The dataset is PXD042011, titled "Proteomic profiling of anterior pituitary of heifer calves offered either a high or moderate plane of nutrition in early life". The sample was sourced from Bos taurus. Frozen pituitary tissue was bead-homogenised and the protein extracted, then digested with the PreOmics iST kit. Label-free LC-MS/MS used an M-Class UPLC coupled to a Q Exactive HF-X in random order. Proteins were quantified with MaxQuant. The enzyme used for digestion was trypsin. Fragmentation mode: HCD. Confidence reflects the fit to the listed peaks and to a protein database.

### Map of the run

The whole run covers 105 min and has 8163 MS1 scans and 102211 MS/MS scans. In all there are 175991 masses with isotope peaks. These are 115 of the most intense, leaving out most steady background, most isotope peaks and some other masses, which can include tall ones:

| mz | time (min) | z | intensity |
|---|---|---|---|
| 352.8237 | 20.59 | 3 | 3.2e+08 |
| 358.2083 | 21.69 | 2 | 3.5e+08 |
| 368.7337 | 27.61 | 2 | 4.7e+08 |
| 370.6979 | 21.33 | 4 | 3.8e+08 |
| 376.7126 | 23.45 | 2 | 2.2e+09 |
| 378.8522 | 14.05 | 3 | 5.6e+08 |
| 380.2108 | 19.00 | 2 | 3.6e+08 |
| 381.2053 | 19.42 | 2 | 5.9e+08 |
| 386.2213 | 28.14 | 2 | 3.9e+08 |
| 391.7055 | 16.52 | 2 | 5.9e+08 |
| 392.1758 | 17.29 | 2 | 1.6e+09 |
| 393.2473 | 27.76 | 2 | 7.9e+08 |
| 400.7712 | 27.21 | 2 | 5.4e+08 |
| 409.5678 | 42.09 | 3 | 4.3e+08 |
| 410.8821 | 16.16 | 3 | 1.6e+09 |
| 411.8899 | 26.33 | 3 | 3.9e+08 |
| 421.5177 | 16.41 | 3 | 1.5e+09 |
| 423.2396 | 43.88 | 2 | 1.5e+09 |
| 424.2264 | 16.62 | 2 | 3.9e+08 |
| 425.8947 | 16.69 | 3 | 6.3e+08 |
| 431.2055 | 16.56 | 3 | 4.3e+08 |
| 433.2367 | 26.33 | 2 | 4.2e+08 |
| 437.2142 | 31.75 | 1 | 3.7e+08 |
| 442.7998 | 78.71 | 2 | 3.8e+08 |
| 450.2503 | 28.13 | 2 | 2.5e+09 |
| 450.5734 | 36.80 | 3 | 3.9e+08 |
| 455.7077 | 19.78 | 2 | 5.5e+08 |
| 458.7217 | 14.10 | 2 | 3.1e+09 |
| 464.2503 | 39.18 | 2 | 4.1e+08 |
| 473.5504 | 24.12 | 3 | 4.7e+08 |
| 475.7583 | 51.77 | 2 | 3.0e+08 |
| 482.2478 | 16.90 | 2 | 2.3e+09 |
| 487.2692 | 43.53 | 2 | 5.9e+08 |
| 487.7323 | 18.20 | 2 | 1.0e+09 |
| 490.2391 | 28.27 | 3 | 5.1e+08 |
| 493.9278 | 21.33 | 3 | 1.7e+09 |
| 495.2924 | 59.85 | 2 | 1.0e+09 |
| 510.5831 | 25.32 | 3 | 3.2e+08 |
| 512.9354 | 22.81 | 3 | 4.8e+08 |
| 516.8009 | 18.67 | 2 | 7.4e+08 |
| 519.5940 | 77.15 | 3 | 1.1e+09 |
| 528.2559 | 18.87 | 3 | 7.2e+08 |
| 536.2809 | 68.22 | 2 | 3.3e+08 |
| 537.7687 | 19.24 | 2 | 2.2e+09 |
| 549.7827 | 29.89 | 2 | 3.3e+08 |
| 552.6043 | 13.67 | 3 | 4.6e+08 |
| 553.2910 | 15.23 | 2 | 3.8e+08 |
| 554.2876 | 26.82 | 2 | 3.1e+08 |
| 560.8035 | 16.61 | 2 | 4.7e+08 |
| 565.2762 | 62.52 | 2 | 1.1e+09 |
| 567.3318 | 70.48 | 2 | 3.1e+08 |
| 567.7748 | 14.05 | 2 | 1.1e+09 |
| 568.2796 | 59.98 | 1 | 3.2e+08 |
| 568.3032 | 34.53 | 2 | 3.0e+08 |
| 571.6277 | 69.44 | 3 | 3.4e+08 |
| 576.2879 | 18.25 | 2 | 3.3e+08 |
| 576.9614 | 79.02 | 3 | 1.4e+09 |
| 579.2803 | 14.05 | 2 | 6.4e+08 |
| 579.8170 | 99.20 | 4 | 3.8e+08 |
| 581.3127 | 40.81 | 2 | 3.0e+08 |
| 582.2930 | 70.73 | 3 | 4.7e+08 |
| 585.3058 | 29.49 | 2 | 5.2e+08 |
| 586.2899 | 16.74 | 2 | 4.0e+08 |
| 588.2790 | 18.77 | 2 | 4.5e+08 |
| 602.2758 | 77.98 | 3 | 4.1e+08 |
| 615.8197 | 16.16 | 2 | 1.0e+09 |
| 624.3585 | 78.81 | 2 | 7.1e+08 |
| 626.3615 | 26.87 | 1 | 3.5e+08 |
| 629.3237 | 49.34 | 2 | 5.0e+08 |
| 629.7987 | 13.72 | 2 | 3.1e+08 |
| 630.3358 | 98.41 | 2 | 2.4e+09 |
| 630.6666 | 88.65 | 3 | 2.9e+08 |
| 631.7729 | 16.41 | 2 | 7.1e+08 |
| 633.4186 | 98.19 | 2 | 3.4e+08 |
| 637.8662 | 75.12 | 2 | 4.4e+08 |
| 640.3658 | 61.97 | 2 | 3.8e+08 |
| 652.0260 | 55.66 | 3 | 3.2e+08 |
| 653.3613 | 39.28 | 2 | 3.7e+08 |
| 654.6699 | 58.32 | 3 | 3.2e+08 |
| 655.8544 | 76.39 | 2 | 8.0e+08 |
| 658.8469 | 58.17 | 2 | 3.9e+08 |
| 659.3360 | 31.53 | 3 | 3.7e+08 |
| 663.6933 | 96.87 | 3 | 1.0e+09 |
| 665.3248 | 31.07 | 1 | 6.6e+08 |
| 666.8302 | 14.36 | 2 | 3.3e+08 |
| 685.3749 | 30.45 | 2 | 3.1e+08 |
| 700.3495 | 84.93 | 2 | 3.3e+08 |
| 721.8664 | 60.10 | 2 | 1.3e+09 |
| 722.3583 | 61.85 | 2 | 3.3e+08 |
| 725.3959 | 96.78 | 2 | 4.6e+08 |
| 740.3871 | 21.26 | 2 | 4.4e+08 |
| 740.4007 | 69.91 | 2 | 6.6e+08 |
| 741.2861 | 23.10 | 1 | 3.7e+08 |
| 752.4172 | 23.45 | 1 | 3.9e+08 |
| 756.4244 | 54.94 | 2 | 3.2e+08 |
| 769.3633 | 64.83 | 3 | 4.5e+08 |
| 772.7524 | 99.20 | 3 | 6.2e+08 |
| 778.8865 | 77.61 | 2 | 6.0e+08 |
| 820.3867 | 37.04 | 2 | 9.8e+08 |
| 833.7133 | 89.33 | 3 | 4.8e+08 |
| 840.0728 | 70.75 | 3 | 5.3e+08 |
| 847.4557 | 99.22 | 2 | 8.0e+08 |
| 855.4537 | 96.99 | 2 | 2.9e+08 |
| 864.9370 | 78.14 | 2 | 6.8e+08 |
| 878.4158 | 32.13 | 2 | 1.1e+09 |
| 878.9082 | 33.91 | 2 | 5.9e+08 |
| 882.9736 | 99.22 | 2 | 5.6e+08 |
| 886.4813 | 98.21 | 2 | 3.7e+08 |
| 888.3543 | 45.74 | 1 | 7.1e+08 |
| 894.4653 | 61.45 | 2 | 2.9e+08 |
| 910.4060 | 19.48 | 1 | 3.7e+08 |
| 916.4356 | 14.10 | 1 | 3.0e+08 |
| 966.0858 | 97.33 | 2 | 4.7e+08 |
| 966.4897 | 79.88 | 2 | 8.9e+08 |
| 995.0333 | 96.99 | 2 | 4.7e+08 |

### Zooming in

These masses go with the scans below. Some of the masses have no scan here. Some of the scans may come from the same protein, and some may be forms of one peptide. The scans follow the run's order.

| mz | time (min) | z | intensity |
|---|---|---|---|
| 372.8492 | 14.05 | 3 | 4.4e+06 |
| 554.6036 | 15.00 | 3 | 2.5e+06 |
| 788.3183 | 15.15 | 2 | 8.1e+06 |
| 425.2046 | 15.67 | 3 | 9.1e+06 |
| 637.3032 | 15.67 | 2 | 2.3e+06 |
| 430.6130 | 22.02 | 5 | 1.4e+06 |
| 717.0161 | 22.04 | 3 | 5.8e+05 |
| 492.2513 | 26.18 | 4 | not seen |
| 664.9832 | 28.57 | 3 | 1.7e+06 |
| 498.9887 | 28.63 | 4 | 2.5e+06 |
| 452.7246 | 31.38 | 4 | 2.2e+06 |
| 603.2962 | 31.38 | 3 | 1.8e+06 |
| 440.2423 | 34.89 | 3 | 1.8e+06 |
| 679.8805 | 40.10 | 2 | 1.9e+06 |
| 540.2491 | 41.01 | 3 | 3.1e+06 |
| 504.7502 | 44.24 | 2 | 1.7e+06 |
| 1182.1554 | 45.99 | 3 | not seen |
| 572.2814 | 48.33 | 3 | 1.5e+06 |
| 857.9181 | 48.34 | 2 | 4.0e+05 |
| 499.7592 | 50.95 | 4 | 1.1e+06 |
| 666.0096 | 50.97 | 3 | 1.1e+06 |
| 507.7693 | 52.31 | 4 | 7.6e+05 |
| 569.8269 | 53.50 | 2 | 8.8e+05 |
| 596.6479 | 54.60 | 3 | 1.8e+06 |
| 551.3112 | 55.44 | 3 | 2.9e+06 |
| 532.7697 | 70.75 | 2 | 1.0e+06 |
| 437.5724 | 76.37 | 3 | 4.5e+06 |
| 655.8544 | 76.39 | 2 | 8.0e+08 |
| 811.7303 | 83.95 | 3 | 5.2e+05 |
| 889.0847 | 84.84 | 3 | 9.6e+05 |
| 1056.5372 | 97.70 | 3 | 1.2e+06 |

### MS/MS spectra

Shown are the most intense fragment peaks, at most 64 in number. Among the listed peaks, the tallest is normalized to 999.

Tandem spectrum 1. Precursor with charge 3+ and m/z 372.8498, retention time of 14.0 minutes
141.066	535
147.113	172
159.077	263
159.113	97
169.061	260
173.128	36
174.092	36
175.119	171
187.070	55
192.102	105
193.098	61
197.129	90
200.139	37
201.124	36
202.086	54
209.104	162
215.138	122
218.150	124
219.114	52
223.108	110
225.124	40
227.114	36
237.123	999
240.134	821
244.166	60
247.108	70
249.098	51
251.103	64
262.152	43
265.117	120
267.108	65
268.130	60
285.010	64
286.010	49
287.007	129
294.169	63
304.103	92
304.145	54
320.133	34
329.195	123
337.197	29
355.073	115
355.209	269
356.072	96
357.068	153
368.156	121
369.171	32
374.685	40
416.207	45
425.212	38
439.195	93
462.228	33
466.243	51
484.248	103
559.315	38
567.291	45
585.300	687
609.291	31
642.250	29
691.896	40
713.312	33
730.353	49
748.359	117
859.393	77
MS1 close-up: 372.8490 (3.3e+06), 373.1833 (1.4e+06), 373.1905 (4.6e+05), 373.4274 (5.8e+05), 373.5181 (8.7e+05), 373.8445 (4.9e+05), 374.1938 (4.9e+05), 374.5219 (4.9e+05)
Interpreted peaks:
147.113,y1
218.150,y2
355.209,y3
484.248,y4
585.300,y5
748.359,y6
374.685,y6++
425.212,y7++
169.061,b2
268.130,b3
200.139,y2-H2O
201.124,y2-NH3
337.197,y3-H2O
466.243,y4-H2O
567.291,y5-H2O
730.353,y6-H2O
416.207,y7-H2O++
141.066,a2
240.134,a3
209.104,internal HA
237.123,internal TY-CO
247.108,internal TY-H2O
249.098,internal EH-H2O
265.117,internal TY
267.108,internal EH
368.156,internal TEH
439.195,internal TEHA
Top hit: D(-18.01)AVTYTEHAK
Confidence: likely
Alternatives: DAVT(-18.01)YTEHAK (long shot)
The peaks do not settle the modification site.

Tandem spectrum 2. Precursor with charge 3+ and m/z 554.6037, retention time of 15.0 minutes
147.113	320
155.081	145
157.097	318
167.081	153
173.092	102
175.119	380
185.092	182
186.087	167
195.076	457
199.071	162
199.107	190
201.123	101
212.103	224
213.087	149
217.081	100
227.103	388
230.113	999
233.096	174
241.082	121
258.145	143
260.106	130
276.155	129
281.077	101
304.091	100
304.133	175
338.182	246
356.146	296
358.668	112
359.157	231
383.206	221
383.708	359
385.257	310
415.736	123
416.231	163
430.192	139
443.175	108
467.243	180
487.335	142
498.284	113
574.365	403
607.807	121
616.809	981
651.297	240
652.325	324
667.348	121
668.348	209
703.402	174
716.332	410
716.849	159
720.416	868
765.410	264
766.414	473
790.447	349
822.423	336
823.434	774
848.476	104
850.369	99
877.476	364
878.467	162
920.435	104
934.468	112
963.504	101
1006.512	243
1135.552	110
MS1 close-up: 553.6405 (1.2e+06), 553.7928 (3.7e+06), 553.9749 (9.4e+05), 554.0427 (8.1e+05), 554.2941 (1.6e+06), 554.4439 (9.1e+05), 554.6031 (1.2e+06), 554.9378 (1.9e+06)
Interpreted peaks:
147.113,y1
487.335,y4
574.365,y5
703.402,y6
790.447,y7
877.476,y8
1006.512,y9
1135.552,y10
616.809,y11++
652.325,y12++
716.849,y13++
230.113,b2
359.157,b3
430.192,b4
607.807,y11-H2O++
212.103,b2-H2O
213.087,b2-NH3
356.146,internal PEE
443.175,internal PEES
Top hit: TQEAPEESSESALRK
Confidence: near certain

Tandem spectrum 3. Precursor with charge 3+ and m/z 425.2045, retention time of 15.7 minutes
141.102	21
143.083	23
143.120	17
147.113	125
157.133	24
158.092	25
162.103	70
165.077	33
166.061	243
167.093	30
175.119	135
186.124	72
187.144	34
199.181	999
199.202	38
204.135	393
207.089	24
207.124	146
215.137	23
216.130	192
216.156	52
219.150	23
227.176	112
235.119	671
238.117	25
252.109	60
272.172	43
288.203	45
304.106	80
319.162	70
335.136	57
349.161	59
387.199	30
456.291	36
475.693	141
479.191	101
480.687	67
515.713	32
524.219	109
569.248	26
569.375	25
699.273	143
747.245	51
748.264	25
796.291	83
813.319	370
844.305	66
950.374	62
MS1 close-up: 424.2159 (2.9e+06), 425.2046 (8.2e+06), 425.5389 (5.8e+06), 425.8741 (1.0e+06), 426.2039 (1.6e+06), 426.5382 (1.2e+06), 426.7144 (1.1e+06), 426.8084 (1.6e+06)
Interpreted peaks:
147.113,y1
204.135,y2
319.162,y3
479.191,y4
699.273,y6
813.319,y7
950.374,y8
475.693,y8++
524.219,y9++
227.176,b2
186.124,y2-H2O
796.291,y7-NH3
199.181,a2
207.124,internal PH-CO
235.119,internal PH
252.109,internal HN
335.136,internal NGY
349.161,internal PHN
569.248,internal PHNGY
Top hit: LIPHNGYC(+57.02)DGK
Confidence: near certain

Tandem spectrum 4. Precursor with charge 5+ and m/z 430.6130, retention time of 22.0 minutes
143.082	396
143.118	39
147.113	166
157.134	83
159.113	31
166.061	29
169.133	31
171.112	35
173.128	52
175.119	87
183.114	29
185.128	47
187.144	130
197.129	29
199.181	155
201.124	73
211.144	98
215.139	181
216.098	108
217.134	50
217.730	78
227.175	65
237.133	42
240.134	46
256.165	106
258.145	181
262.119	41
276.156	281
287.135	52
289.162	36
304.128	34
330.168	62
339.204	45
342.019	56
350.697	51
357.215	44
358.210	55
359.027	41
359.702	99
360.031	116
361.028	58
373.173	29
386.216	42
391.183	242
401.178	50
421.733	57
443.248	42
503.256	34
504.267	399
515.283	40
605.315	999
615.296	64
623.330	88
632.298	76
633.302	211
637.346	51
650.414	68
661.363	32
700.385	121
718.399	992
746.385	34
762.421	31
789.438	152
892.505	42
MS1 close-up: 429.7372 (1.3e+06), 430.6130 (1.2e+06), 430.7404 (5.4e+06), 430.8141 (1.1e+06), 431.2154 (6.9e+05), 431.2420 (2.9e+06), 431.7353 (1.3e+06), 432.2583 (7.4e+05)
Interpreted peaks:
175.119,y1
650.414,y5
892.505,y7
515.283,y8++
637.346,y10++
216.098,b2
287.135,b3
401.178,b4
Top hit: SQANLDSC(+57.02)PFHNQPHLKR
Confidence: very likely
Probable second peptide in the scan: AALTIDEK (2+), giving b2 143.082, y1 147.113, b3 256.165, y2 276.156, b4 357.215, y3 391.183, y4 504.267, y5 605.315, y6 718.399, y7 789.438

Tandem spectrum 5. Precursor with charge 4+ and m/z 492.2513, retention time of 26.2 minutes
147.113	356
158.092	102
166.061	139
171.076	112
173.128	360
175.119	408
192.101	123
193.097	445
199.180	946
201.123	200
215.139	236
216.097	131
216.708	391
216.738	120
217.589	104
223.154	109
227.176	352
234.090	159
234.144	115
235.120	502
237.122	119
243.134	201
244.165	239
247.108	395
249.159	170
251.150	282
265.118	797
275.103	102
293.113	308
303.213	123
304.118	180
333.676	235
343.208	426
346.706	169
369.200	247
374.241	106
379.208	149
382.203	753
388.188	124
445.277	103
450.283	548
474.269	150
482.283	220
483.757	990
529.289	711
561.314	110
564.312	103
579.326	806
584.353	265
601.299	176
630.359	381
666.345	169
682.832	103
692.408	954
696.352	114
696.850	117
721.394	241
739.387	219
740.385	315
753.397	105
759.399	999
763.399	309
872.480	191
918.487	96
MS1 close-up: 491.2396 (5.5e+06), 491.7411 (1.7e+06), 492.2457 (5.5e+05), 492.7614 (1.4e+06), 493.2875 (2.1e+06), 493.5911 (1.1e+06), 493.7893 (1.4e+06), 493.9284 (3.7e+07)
Interpreted peaks: no assignments
Top hit: unassigned

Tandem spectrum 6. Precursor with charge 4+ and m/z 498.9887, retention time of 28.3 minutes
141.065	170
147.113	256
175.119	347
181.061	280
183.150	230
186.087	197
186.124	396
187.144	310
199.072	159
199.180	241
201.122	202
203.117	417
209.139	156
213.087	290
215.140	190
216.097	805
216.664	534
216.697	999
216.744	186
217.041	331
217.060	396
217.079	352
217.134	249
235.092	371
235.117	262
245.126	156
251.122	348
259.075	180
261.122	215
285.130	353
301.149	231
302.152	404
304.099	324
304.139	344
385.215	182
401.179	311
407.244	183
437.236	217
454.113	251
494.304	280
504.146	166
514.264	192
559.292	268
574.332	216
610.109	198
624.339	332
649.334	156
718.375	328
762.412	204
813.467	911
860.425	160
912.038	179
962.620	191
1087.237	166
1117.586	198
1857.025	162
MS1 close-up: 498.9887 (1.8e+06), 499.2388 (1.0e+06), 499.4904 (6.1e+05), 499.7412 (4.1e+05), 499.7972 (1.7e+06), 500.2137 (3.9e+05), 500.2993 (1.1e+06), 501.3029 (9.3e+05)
Compared with scan 4, the neutral mass is about 156.10 Da lighter. Recurring here: scan 4's b2 and b4. Moved by the same mass, divided by the ion's charge: scan 4's y5 to 494.304 (y4 here), y8++ to 437.236 (y7++ here), y10++ to 559.292 (y9++ here).
Interpreted peaks:
147.113,y1
494.304,y4
437.236,y7++
1117.586,y9
559.292,y9++
216.097,b2
401.179,b4
514.264,b5
199.072,b2-NH3
Top hit: SQANLDSC(+57.02)PFHNQPHLK
Confidence: very likely

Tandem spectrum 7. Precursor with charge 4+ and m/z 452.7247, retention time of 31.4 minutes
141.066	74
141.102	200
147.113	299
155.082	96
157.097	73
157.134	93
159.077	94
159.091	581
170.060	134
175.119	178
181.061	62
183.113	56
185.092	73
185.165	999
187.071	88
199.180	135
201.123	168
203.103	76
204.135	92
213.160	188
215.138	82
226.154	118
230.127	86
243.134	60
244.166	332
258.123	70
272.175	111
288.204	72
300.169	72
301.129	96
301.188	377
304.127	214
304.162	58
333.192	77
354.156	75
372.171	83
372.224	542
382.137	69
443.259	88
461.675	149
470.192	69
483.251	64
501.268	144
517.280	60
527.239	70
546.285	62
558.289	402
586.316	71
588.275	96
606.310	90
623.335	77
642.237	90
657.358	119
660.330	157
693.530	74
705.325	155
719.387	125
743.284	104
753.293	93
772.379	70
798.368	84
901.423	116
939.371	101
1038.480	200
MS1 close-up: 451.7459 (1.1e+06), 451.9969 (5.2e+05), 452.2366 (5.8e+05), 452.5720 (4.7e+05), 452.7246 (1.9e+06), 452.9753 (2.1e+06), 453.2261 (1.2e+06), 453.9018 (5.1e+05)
Interpreted peaks:
147.113,y1
244.166,y2
301.188,y3
372.224,y4
501.268,y5
558.289,y6
657.358,y7
772.379,y8
901.423,y9
1038.480,y10
588.275,y11++
705.325,y13++
798.368,y14++
213.160,b2
226.154,y2-H2O
483.251,y5-H2O
185.165,a2
155.082,internal GP
157.097,internal VG
159.077,internal GE-CO
187.071,internal GE
230.127,internal WA-CO
258.123,internal WA
272.175,internal IW-CO
300.169,internal IW
301.129,internal YH
382.137,internal HED
159.091,immonium W
Top hit: VIWAYHHEDVGEAGPK
Confidence: near certain

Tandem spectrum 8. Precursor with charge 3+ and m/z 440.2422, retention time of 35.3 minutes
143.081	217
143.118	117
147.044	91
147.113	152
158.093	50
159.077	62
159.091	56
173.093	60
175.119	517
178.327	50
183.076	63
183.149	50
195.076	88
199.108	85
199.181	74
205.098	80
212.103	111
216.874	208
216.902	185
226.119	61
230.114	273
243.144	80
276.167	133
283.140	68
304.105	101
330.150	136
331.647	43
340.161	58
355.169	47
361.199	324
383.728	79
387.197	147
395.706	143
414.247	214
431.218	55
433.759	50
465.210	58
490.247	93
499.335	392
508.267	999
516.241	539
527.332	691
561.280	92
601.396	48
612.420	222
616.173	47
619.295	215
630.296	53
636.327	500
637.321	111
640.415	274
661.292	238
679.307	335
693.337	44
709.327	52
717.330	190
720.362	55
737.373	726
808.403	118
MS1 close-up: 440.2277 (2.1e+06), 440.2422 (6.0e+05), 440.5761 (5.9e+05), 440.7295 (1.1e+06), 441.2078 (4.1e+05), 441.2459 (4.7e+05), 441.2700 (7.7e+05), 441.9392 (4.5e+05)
Interpreted peaks:
175.119,y1
276.167,y2
387.197,y3
516.241,y4
679.307,y5
340.161,y5++
414.247,b4
527.332,b5
640.415,b6
158.093,y1-NH3
661.292,y5-H2O
331.647,y5-NH3++
499.335,a5
612.420,a6
Top hit: RISGLIYEE(-18.01)TR
Confidence: toss-up
Alternatives: RISGLIYE(-18.01)ETR (long shot); RISGLIYEET(-18.01)R (long shot)
The peaks do not settle the modification site.

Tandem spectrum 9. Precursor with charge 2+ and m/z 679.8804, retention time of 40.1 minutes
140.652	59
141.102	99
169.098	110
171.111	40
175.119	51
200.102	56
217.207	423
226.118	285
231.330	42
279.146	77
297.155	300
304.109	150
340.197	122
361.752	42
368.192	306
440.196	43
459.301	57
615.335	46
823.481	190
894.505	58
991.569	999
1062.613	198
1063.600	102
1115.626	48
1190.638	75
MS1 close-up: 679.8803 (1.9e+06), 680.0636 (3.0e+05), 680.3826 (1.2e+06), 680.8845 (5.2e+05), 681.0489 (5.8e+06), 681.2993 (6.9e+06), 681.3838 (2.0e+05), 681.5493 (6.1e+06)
Interpreted peaks:
175.119,y1
823.481,y8
894.505,y9
991.569,y10
1062.613,y11
169.098,b2
297.155,b3
368.192,b4
279.146,b3-H2O
615.335,b7-H2O
141.102,a2
340.197,a4
200.102,internal QA
226.118,internal PQ
Top hit: APQAPAPANLVGPR
Confidence: very likely

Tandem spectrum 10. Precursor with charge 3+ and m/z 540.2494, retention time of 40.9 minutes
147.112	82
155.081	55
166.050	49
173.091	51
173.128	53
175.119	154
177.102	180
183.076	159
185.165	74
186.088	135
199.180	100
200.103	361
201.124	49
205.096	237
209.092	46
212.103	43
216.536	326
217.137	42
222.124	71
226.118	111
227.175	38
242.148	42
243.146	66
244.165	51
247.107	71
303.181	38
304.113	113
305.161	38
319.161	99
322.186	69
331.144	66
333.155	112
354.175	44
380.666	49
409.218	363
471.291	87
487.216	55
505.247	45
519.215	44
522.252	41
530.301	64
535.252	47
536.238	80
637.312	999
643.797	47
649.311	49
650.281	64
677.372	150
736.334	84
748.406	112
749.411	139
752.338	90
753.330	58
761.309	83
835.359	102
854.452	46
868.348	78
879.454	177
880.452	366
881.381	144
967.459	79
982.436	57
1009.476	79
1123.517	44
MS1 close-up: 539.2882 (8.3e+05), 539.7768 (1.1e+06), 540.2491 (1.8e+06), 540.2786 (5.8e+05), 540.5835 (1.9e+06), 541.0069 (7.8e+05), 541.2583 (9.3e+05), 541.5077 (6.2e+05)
Interpreted peaks:
175.119,y1
322.186,y2
409.218,y3
637.312,y5
319.161,y5++
752.338,y6
881.381,y7
1009.476,y8
1123.517,y9
643.797,y10++
736.334,y12++
205.096,b2
333.155,b3
522.252,y4-H2O
177.102,a2
305.161,a3
186.088,internal GQ
243.146,internal NK
487.216,internal NKED
535.252,internal YNKE
Top hit: FGQYNKEDPMSFR
Confidence: near certain
Probable second peptide in the scan: AQMAFLNQR (2+), giving b2 200.103, b3 331.144, y4 530.301, y5 677.372, y6 748.406, y7 879.454

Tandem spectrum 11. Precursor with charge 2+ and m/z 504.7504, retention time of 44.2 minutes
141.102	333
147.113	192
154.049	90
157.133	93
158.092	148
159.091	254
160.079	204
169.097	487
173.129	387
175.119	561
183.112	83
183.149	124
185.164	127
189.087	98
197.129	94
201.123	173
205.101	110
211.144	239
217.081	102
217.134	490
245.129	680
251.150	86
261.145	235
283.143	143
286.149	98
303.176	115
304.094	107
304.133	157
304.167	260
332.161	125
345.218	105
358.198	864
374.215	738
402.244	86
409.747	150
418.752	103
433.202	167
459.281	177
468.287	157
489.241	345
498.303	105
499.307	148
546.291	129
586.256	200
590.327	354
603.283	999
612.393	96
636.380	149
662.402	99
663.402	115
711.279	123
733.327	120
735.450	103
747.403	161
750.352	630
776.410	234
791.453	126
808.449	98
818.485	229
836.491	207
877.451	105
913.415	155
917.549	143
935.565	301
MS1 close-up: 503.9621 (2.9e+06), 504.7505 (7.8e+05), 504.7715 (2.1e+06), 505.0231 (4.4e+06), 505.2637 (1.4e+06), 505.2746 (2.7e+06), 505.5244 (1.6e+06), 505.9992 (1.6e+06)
Interpreted peaks:
175.119,y1
590.327,y6
776.410,y7
877.451,y8
733.327,b7
158.092,y1-NH3
205.101,a2
159.091,immonium W
Top hit: MTWGGLSTR
Confidence: very likely
Probable second peptide in the scan: KVTHAVVTVPAYFNDAQR (4+), giving y2 303.176, y3 374.215, y4 489.241, y5 603.283, b6 636.380, b7 735.450, y6 750.352, y7 913.415, b9 935.565

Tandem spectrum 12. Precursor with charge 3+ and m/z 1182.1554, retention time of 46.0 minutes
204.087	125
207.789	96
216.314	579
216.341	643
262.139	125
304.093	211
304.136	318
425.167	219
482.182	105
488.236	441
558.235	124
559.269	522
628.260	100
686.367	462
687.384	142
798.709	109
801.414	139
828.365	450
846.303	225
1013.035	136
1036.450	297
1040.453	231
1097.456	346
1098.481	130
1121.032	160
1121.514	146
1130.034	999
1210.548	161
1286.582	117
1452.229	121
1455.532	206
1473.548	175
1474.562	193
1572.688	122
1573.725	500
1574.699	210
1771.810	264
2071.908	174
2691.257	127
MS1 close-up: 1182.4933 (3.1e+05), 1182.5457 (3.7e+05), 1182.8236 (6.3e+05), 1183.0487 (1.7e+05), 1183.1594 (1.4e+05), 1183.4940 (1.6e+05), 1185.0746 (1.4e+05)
Interpreted peaks:
559.269,y5
828.365,y8
1040.453,y10
1097.456,y11
1210.548,y12
2071.908,y21
1036.450,y21++
846.303,b11
1473.548,b18
1572.688,y16-H2O
1573.725,y16-NH3
1455.532,b18-H2O
304.093,internal GDM
425.167,internal PPDD
482.182,internal PPDDG
1474.562,b18 isotope
Top hit: GGGGGGGDMAEPSEAGDAPPDDGPPGELGPDGPDGPEEK
Confidence: toss-up

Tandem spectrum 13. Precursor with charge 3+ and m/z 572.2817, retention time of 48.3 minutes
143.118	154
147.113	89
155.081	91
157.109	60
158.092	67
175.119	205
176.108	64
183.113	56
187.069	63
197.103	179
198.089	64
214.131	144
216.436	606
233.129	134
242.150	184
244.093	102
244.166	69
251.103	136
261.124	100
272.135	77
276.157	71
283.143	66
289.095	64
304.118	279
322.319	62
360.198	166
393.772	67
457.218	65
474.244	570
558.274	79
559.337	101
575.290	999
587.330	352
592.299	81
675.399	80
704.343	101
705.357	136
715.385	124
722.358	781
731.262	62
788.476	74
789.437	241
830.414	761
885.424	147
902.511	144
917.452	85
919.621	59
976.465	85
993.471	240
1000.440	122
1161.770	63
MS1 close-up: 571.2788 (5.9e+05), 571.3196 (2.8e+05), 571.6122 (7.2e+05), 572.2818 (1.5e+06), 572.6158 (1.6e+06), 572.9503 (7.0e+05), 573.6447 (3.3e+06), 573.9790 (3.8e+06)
Interpreted peaks:
175.119,y1
360.198,y3
575.290,y5
722.358,y6
885.424,y7
1000.440,y8
214.131,b2
474.244,b4
587.330,b5
715.385,b6
830.414,b7
993.471,b8
157.109,y1-H2O
158.092,y1-NH3
272.135,y2-NH3
558.274,y5-NH3
704.343,y6-H2O
197.103,b2-NH3
457.218,b4-NH3
976.465,b8-NH3
559.337,a5
233.129,internal PY-CO
242.150,internal LQ
244.093,internal QD
261.124,internal PY
Top hit: GRPYLQDYFTNANR
Confidence: near certain

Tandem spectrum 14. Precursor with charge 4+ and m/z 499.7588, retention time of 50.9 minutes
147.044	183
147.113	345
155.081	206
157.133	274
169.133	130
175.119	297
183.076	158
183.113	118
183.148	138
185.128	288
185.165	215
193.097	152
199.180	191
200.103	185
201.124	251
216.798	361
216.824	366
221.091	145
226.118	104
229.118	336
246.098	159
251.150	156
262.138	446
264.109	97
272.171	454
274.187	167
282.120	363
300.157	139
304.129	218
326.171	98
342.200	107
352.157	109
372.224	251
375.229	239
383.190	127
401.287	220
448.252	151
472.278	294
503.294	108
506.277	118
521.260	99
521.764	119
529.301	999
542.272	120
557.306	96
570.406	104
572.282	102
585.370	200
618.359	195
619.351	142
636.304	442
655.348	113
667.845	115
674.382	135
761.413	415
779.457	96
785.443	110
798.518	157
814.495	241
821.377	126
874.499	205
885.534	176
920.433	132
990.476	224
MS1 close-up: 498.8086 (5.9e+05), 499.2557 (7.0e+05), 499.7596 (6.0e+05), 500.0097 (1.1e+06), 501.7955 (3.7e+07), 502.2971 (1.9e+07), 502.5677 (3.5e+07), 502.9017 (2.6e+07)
Interpreted peaks:
147.113,y1
262.138,y2
375.229,y3
472.278,y4
529.301,y5
282.120,b3
821.377,b8
920.433,b9
636.304,b12++
264.109,b3-H2O
326.171,internal PLD
342.200,internal LEV
383.190,internal GPLD
Top hit: GSHPEALEVHVDPVGPLDK
Confidence: near certain

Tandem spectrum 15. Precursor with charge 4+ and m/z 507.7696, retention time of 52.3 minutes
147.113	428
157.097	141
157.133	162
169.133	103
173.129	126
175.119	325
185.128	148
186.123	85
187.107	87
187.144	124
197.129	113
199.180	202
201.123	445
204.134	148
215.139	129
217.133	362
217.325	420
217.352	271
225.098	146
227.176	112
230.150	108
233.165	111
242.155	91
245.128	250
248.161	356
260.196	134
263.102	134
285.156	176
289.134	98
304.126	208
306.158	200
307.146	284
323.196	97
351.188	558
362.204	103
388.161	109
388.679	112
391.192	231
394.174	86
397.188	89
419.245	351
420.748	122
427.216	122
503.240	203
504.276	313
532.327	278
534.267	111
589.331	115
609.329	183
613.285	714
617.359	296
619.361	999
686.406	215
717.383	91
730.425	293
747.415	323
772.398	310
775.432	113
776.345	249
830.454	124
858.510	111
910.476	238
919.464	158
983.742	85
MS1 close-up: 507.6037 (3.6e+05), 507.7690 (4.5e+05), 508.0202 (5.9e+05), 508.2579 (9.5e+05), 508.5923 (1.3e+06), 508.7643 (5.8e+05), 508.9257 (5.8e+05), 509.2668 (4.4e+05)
Interpreted peaks:
147.113,y1
260.196,y2
187.144,y3++
686.406,y6
388.161,b3
534.267,b9++
Top hit: YSHLITSHQFQPSELIK
Confidence: very likely
Probable second peptide in the scan: RGHFDYQSLLMR (3+), giving y1 175.119, y2 306.158, b3 351.188, y3 419.245, y4 532.327, b5 613.285, y5 619.361, y6 747.415, b6 776.345, y7 910.476

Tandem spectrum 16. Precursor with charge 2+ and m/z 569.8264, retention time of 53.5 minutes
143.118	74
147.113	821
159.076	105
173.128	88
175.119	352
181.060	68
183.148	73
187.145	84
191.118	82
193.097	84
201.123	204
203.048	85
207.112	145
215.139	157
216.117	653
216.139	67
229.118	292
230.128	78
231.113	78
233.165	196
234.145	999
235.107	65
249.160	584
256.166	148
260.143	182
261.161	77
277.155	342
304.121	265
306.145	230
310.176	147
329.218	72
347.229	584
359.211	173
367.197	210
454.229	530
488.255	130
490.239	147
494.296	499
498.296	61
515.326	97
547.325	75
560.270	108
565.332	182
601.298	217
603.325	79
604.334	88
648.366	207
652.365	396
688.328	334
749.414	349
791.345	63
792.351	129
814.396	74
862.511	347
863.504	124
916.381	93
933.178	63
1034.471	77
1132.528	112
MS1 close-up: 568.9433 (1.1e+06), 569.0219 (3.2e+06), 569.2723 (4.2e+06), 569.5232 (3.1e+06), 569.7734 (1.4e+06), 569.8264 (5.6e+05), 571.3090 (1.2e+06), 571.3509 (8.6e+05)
Interpreted peaks:
175.119,y1
547.325,y5
648.366,y6
749.414,y7
862.511,y8
277.155,b2
249.160,a2
Top hit: YLLTTTLSAR
Confidence: near certain

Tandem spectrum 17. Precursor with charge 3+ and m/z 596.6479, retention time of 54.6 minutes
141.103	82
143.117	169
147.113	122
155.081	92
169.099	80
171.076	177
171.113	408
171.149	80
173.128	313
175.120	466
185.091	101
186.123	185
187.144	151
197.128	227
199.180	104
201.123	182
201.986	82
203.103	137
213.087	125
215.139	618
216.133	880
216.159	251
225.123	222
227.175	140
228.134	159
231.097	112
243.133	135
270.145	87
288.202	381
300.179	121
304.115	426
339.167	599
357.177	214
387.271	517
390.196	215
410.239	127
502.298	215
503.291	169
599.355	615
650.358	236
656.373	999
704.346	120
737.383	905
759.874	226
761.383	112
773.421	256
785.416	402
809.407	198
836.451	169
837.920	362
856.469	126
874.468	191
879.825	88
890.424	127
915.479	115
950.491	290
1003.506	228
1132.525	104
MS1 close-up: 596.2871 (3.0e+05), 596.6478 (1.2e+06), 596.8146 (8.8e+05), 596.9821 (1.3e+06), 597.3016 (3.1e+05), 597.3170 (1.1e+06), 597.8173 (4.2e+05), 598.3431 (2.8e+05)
Interpreted peaks:
175.120,y1
288.202,y2
387.271,y3
502.298,y4
599.355,y5
300.179,y5++
656.373,y6
785.416,y7
759.874,y13++
809.407,y14++
837.920,y15++
171.113,b2
773.421,b7
874.468,b8
1003.506,b9
856.469,b8-H2O
143.117,a2
Top hit: LGVFRAETEEGPDVLR
Confidence: near certain

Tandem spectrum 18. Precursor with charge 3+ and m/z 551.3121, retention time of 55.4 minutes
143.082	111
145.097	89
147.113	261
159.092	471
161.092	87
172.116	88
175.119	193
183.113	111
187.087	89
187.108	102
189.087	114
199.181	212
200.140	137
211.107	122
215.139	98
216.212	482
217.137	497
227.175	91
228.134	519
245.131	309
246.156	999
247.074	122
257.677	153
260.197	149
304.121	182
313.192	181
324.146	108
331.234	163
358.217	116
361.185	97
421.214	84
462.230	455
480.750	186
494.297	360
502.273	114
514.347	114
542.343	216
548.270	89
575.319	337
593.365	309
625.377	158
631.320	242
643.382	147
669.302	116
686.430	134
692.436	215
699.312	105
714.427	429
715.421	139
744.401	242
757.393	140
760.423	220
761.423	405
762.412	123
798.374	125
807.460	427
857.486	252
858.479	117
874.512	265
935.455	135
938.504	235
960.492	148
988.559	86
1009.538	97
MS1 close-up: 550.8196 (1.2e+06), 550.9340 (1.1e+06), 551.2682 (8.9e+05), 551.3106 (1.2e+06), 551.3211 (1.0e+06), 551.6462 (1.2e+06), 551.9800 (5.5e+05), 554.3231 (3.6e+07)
Interpreted peaks:
147.113,y1
260.197,y2
331.234,y3
494.297,y4
593.365,y5
692.436,y6
807.460,y7
938.504,y8
1009.538,y9
542.343,b4
643.382,b5
714.427,b6
960.492,b8
480.750,b8++
625.377,b5-H2O
313.192,b5-H2O++
744.401,b13-H2O++
514.347,a4
686.430,a6
Top hit: RK(+57.02)TVTAMDVVYALK
Confidence: long shot
Alternatives: (+57.02)-RKTVTAMDVVYALK (long shot)
The peaks do not settle the modification site.

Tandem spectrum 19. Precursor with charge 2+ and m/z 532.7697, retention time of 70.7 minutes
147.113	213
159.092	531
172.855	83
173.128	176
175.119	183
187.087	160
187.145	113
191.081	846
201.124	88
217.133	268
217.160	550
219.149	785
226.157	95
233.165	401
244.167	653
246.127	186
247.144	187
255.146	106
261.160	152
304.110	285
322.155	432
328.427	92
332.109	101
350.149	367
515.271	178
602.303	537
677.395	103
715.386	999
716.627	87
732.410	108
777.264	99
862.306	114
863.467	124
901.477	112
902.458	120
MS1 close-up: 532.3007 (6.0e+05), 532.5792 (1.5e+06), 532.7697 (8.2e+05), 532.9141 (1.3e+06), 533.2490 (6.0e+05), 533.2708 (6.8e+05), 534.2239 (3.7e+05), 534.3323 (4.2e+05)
Interpreted peaks:
175.119,y1
515.271,y4
602.303,y5
715.386,y6
350.149,b2
255.146,y2-NH3
322.155,a2
159.092,immonium W
Top hit: YWLSWGPR
Confidence: near certain

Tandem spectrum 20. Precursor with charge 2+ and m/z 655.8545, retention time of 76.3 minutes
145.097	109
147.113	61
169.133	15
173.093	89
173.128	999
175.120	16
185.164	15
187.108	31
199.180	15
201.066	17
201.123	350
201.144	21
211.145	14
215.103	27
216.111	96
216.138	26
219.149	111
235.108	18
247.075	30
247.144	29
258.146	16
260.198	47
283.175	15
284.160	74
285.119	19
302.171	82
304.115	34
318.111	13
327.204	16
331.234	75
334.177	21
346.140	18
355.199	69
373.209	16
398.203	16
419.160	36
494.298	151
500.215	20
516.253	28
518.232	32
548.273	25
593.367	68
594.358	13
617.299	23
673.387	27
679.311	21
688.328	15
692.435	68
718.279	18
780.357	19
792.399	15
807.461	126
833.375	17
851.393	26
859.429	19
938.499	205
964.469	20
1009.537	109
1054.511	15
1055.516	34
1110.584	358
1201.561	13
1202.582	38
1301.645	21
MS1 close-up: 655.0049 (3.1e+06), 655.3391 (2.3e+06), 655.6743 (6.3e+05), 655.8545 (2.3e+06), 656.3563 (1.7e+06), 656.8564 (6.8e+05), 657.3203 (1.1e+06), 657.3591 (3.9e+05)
Interpreted peaks:
147.113,y1
260.198,y2
331.234,y3
494.298,y4
593.367,y5
692.435,y6
807.461,y7
938.499,y8
1009.537,y9
1110.584,y10
201.123,b2
302.171,b3
373.209,b4
284.160,b3-H2O
355.199,b4-H2O
173.128,a2
145.097,internal TA-CO
173.093,internal TA
187.108,internal DV-CO
215.103,internal DV
235.108,internal YA
247.075,internal MD
318.111,internal AMD
334.177,internal VYA
419.160,internal TAMD
Top hit: TVTAMDVVYALK
Confidence: near certain

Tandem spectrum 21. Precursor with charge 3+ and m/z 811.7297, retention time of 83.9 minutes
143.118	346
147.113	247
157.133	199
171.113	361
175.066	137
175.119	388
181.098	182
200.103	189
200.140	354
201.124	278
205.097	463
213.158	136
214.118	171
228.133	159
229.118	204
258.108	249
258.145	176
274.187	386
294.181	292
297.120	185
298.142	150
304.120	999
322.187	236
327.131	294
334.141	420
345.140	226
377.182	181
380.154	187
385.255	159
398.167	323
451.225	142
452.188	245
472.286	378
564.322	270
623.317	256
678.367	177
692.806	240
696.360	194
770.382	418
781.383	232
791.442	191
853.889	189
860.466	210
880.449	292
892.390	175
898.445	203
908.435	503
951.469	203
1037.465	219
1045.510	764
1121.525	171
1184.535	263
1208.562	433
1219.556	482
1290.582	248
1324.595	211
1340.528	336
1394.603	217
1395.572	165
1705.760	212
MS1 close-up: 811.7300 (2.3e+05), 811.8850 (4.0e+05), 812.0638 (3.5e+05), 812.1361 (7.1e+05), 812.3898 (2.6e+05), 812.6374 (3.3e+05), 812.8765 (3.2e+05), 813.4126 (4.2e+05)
Interpreted peaks:
147.113,y1
696.360,y6
908.435,y8
1037.465,y9
1184.535,y10
451.225,b4
564.322,b5
678.367,b6
791.442,b7
951.469,b8
Top hit: HVDVLNLC(+57.02)VAQFEPDSADYIK
Confidence: very likely

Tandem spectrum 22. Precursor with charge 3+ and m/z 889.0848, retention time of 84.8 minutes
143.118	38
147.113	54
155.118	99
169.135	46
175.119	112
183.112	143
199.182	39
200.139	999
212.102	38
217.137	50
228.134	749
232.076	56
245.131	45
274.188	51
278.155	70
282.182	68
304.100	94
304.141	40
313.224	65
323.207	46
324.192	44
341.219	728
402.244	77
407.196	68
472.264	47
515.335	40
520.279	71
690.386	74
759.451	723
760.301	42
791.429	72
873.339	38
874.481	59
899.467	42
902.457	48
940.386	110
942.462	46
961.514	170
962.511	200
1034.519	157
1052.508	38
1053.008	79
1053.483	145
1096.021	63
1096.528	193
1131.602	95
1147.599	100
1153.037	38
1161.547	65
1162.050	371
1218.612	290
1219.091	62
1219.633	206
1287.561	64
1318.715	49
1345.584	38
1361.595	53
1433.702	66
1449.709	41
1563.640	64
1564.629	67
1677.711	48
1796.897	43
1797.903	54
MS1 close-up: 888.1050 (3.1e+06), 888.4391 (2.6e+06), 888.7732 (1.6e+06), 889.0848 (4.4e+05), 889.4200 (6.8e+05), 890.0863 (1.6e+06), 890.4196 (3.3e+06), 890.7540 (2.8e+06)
Interpreted peaks:
147.113,y1
278.155,y2
407.196,y3
520.279,y4
690.386,y6
791.429,y7
1034.519,y9
1147.599,y10
1449.709,y13
940.386,b9
1053.483,b10
1287.561,b12
902.457,y8-NH3
Top hit: TAANGHC(+57.02)IDIYAC(+57.02)ALDQTGLLEMK
Confidence: very likely

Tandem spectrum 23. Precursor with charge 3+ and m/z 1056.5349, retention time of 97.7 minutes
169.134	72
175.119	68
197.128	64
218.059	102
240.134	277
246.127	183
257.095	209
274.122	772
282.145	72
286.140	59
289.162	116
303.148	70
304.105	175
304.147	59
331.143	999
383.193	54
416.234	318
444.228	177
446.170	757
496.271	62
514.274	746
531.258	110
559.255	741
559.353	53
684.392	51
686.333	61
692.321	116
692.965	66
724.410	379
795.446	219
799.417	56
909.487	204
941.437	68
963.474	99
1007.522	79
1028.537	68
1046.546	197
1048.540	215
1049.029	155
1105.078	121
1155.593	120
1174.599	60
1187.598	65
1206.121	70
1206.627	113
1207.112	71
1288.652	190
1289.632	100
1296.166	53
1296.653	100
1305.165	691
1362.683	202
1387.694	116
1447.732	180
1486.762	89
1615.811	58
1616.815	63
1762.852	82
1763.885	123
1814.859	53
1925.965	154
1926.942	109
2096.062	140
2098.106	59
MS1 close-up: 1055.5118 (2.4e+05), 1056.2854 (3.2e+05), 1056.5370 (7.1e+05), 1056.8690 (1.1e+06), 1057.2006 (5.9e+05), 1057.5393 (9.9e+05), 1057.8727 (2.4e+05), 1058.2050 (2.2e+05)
Interpreted peaks:
175.119,y1
289.162,y3
514.274,y5
724.410,y7
795.446,y8
909.487,y9
1046.546,y10
1174.599,y11
1288.652,y12
1387.694,y13
1486.762,y14
1615.811,y15
1925.965,y17
963.474,y17++
2096.062,y19
1048.540,y19++
1105.078,y20++
1155.593,y21++
1206.121,y22++
1305.165,y24++
1362.683,y25++
1447.732,y27++
274.122,b2
331.143,b3
444.228,b4
559.255,b5
799.417,y15-H2O++
1296.166,y24-H2O++
1296.653,y24-NH3++
941.437,b9-H2O
1762.852,b16-H2O
246.127,a2
303.148,a3
416.234,a4
531.258,a5
218.059,internal C(+57.02)G
286.140,internal GLD
304.147,internal TTT
383.193,internal GLDP
446.170,internal C(+57.02)GLD
1206.627,y22++ isotope
1616.815,y15 isotope
Top hit: IC(+57.02)GLDPTTTLGIYFEVVNQHNAPIPQGGR
Confidence: near certain

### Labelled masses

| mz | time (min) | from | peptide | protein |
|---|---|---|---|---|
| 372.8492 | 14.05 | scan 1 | D(-18.01)AVTYTEHAK (site uncertain) | Histone H4 (P62803) |
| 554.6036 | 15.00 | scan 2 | TQEAPEESSESALRK | PTPN2 |
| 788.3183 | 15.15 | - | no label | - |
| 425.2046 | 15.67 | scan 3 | LIPHNGYC(+57.02)DGK | RBP4 |
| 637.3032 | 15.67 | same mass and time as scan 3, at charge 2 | LIPHNGYC(+57.02)DGK | RBP4 |
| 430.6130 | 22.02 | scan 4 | SQANLDSC(+57.02)PFHNQPHLKR | CST3 |
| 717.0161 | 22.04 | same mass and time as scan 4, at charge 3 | SQANLDSC(+57.02)PFHNQPHLKR | CST3 |
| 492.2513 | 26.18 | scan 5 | no label | - |
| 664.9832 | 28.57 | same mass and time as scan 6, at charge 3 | SQANLDSC(+57.02)PFHNQPHLK | CST3 |
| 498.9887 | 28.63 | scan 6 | SQANLDSC(+57.02)PFHNQPHLK | CST3 |
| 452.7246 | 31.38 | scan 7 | VIWAYHHEDVGEAGPK | MOXD1 |
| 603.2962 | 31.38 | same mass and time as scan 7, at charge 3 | VIWAYHHEDVGEAGPK | MOXD1 |
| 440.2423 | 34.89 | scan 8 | RISGLIYEE(-18.01)TR (site uncertain) | Histone H4 (P62803) |
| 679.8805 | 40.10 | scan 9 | APQAPAPANLVGPR | SRRM2 |
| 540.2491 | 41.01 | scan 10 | FGQYNKEDPMSFR | SEC23B |
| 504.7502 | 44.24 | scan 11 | MTWGGLSTR | MOXD1 |
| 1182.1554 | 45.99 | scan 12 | GGGGGGGDMAEPSEAGDAPPDDGPPGELGPDGPDGPEEK (uncertain) | SNRNP70, if the peptide is right |
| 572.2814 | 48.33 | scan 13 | GRPYLQDYFTNANR | MOXD1 |
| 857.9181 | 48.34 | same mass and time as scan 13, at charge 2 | GRPYLQDYFTNANR | MOXD1 |
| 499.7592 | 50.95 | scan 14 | GSHPEALEVHVDPVGPLDK | TMEM59L |
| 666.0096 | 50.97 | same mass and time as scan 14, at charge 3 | GSHPEALEVHVDPVGPLDK | TMEM59L |
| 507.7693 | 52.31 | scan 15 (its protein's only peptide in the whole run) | YSHLITSHQFQPSELIK | B3GALT2 (rests on one peptide) |
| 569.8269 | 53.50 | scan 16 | YLLTTTLSAR | MYG1 |
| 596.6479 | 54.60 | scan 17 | LGVFRAETEEGPDVLR | SEC23B |
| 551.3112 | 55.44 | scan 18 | RK(+57.02)TVTAMDVVYALK (only a guess) | Histone H4 (P62803), if the peptide is right |
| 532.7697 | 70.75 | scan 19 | YWLSWGPR | MOXD1 |
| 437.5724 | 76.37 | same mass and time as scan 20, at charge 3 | TVTAMDVVYALK | Histone H4 (P62803) |
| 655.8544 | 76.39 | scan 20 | TVTAMDVVYALK | Histone H4 (P62803) |
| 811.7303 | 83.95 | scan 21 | HVDVLNLC(+57.02)VAQFEPDSADYIK | MRPS22 |
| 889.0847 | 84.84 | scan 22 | TAANGHC(+57.02)IDIYAC(+57.02)ALDQTGLLEMK | SEC23B |
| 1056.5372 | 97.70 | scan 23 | IC(+57.02)GLDPTTTLGIYFEVVNQHNAPIPQGGR | SEC23B |

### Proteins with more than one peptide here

- Scans 1, 8 and 20: 3 peptides of Histone H4 (P62803). These scans cover residues 46-56, 69-78 and 81-92 of its 103 residues. Scan 18 may belong here too.
- Scans 4 and 6: 2 peptides of Cystatin-C (CST3, P01035). These scans cover residues 105-122 of its 148 residues.
- Scans 7, 11, 13 and 19: 4 peptides of DBH-like monooxygenase protein 1 (MOXD1, E1B8M5). These scans cover residues 37-44, 83-96, 143-158 and 453-461 of its 614 residues.
- Scans 10, 17, 22 and 23: 4 peptides of Protein transport protein Sec23B (SEC23B, Q3SZN2). These scans cover residues 340-363, 450-478, 531-546 and 559-571 of its 767 residues.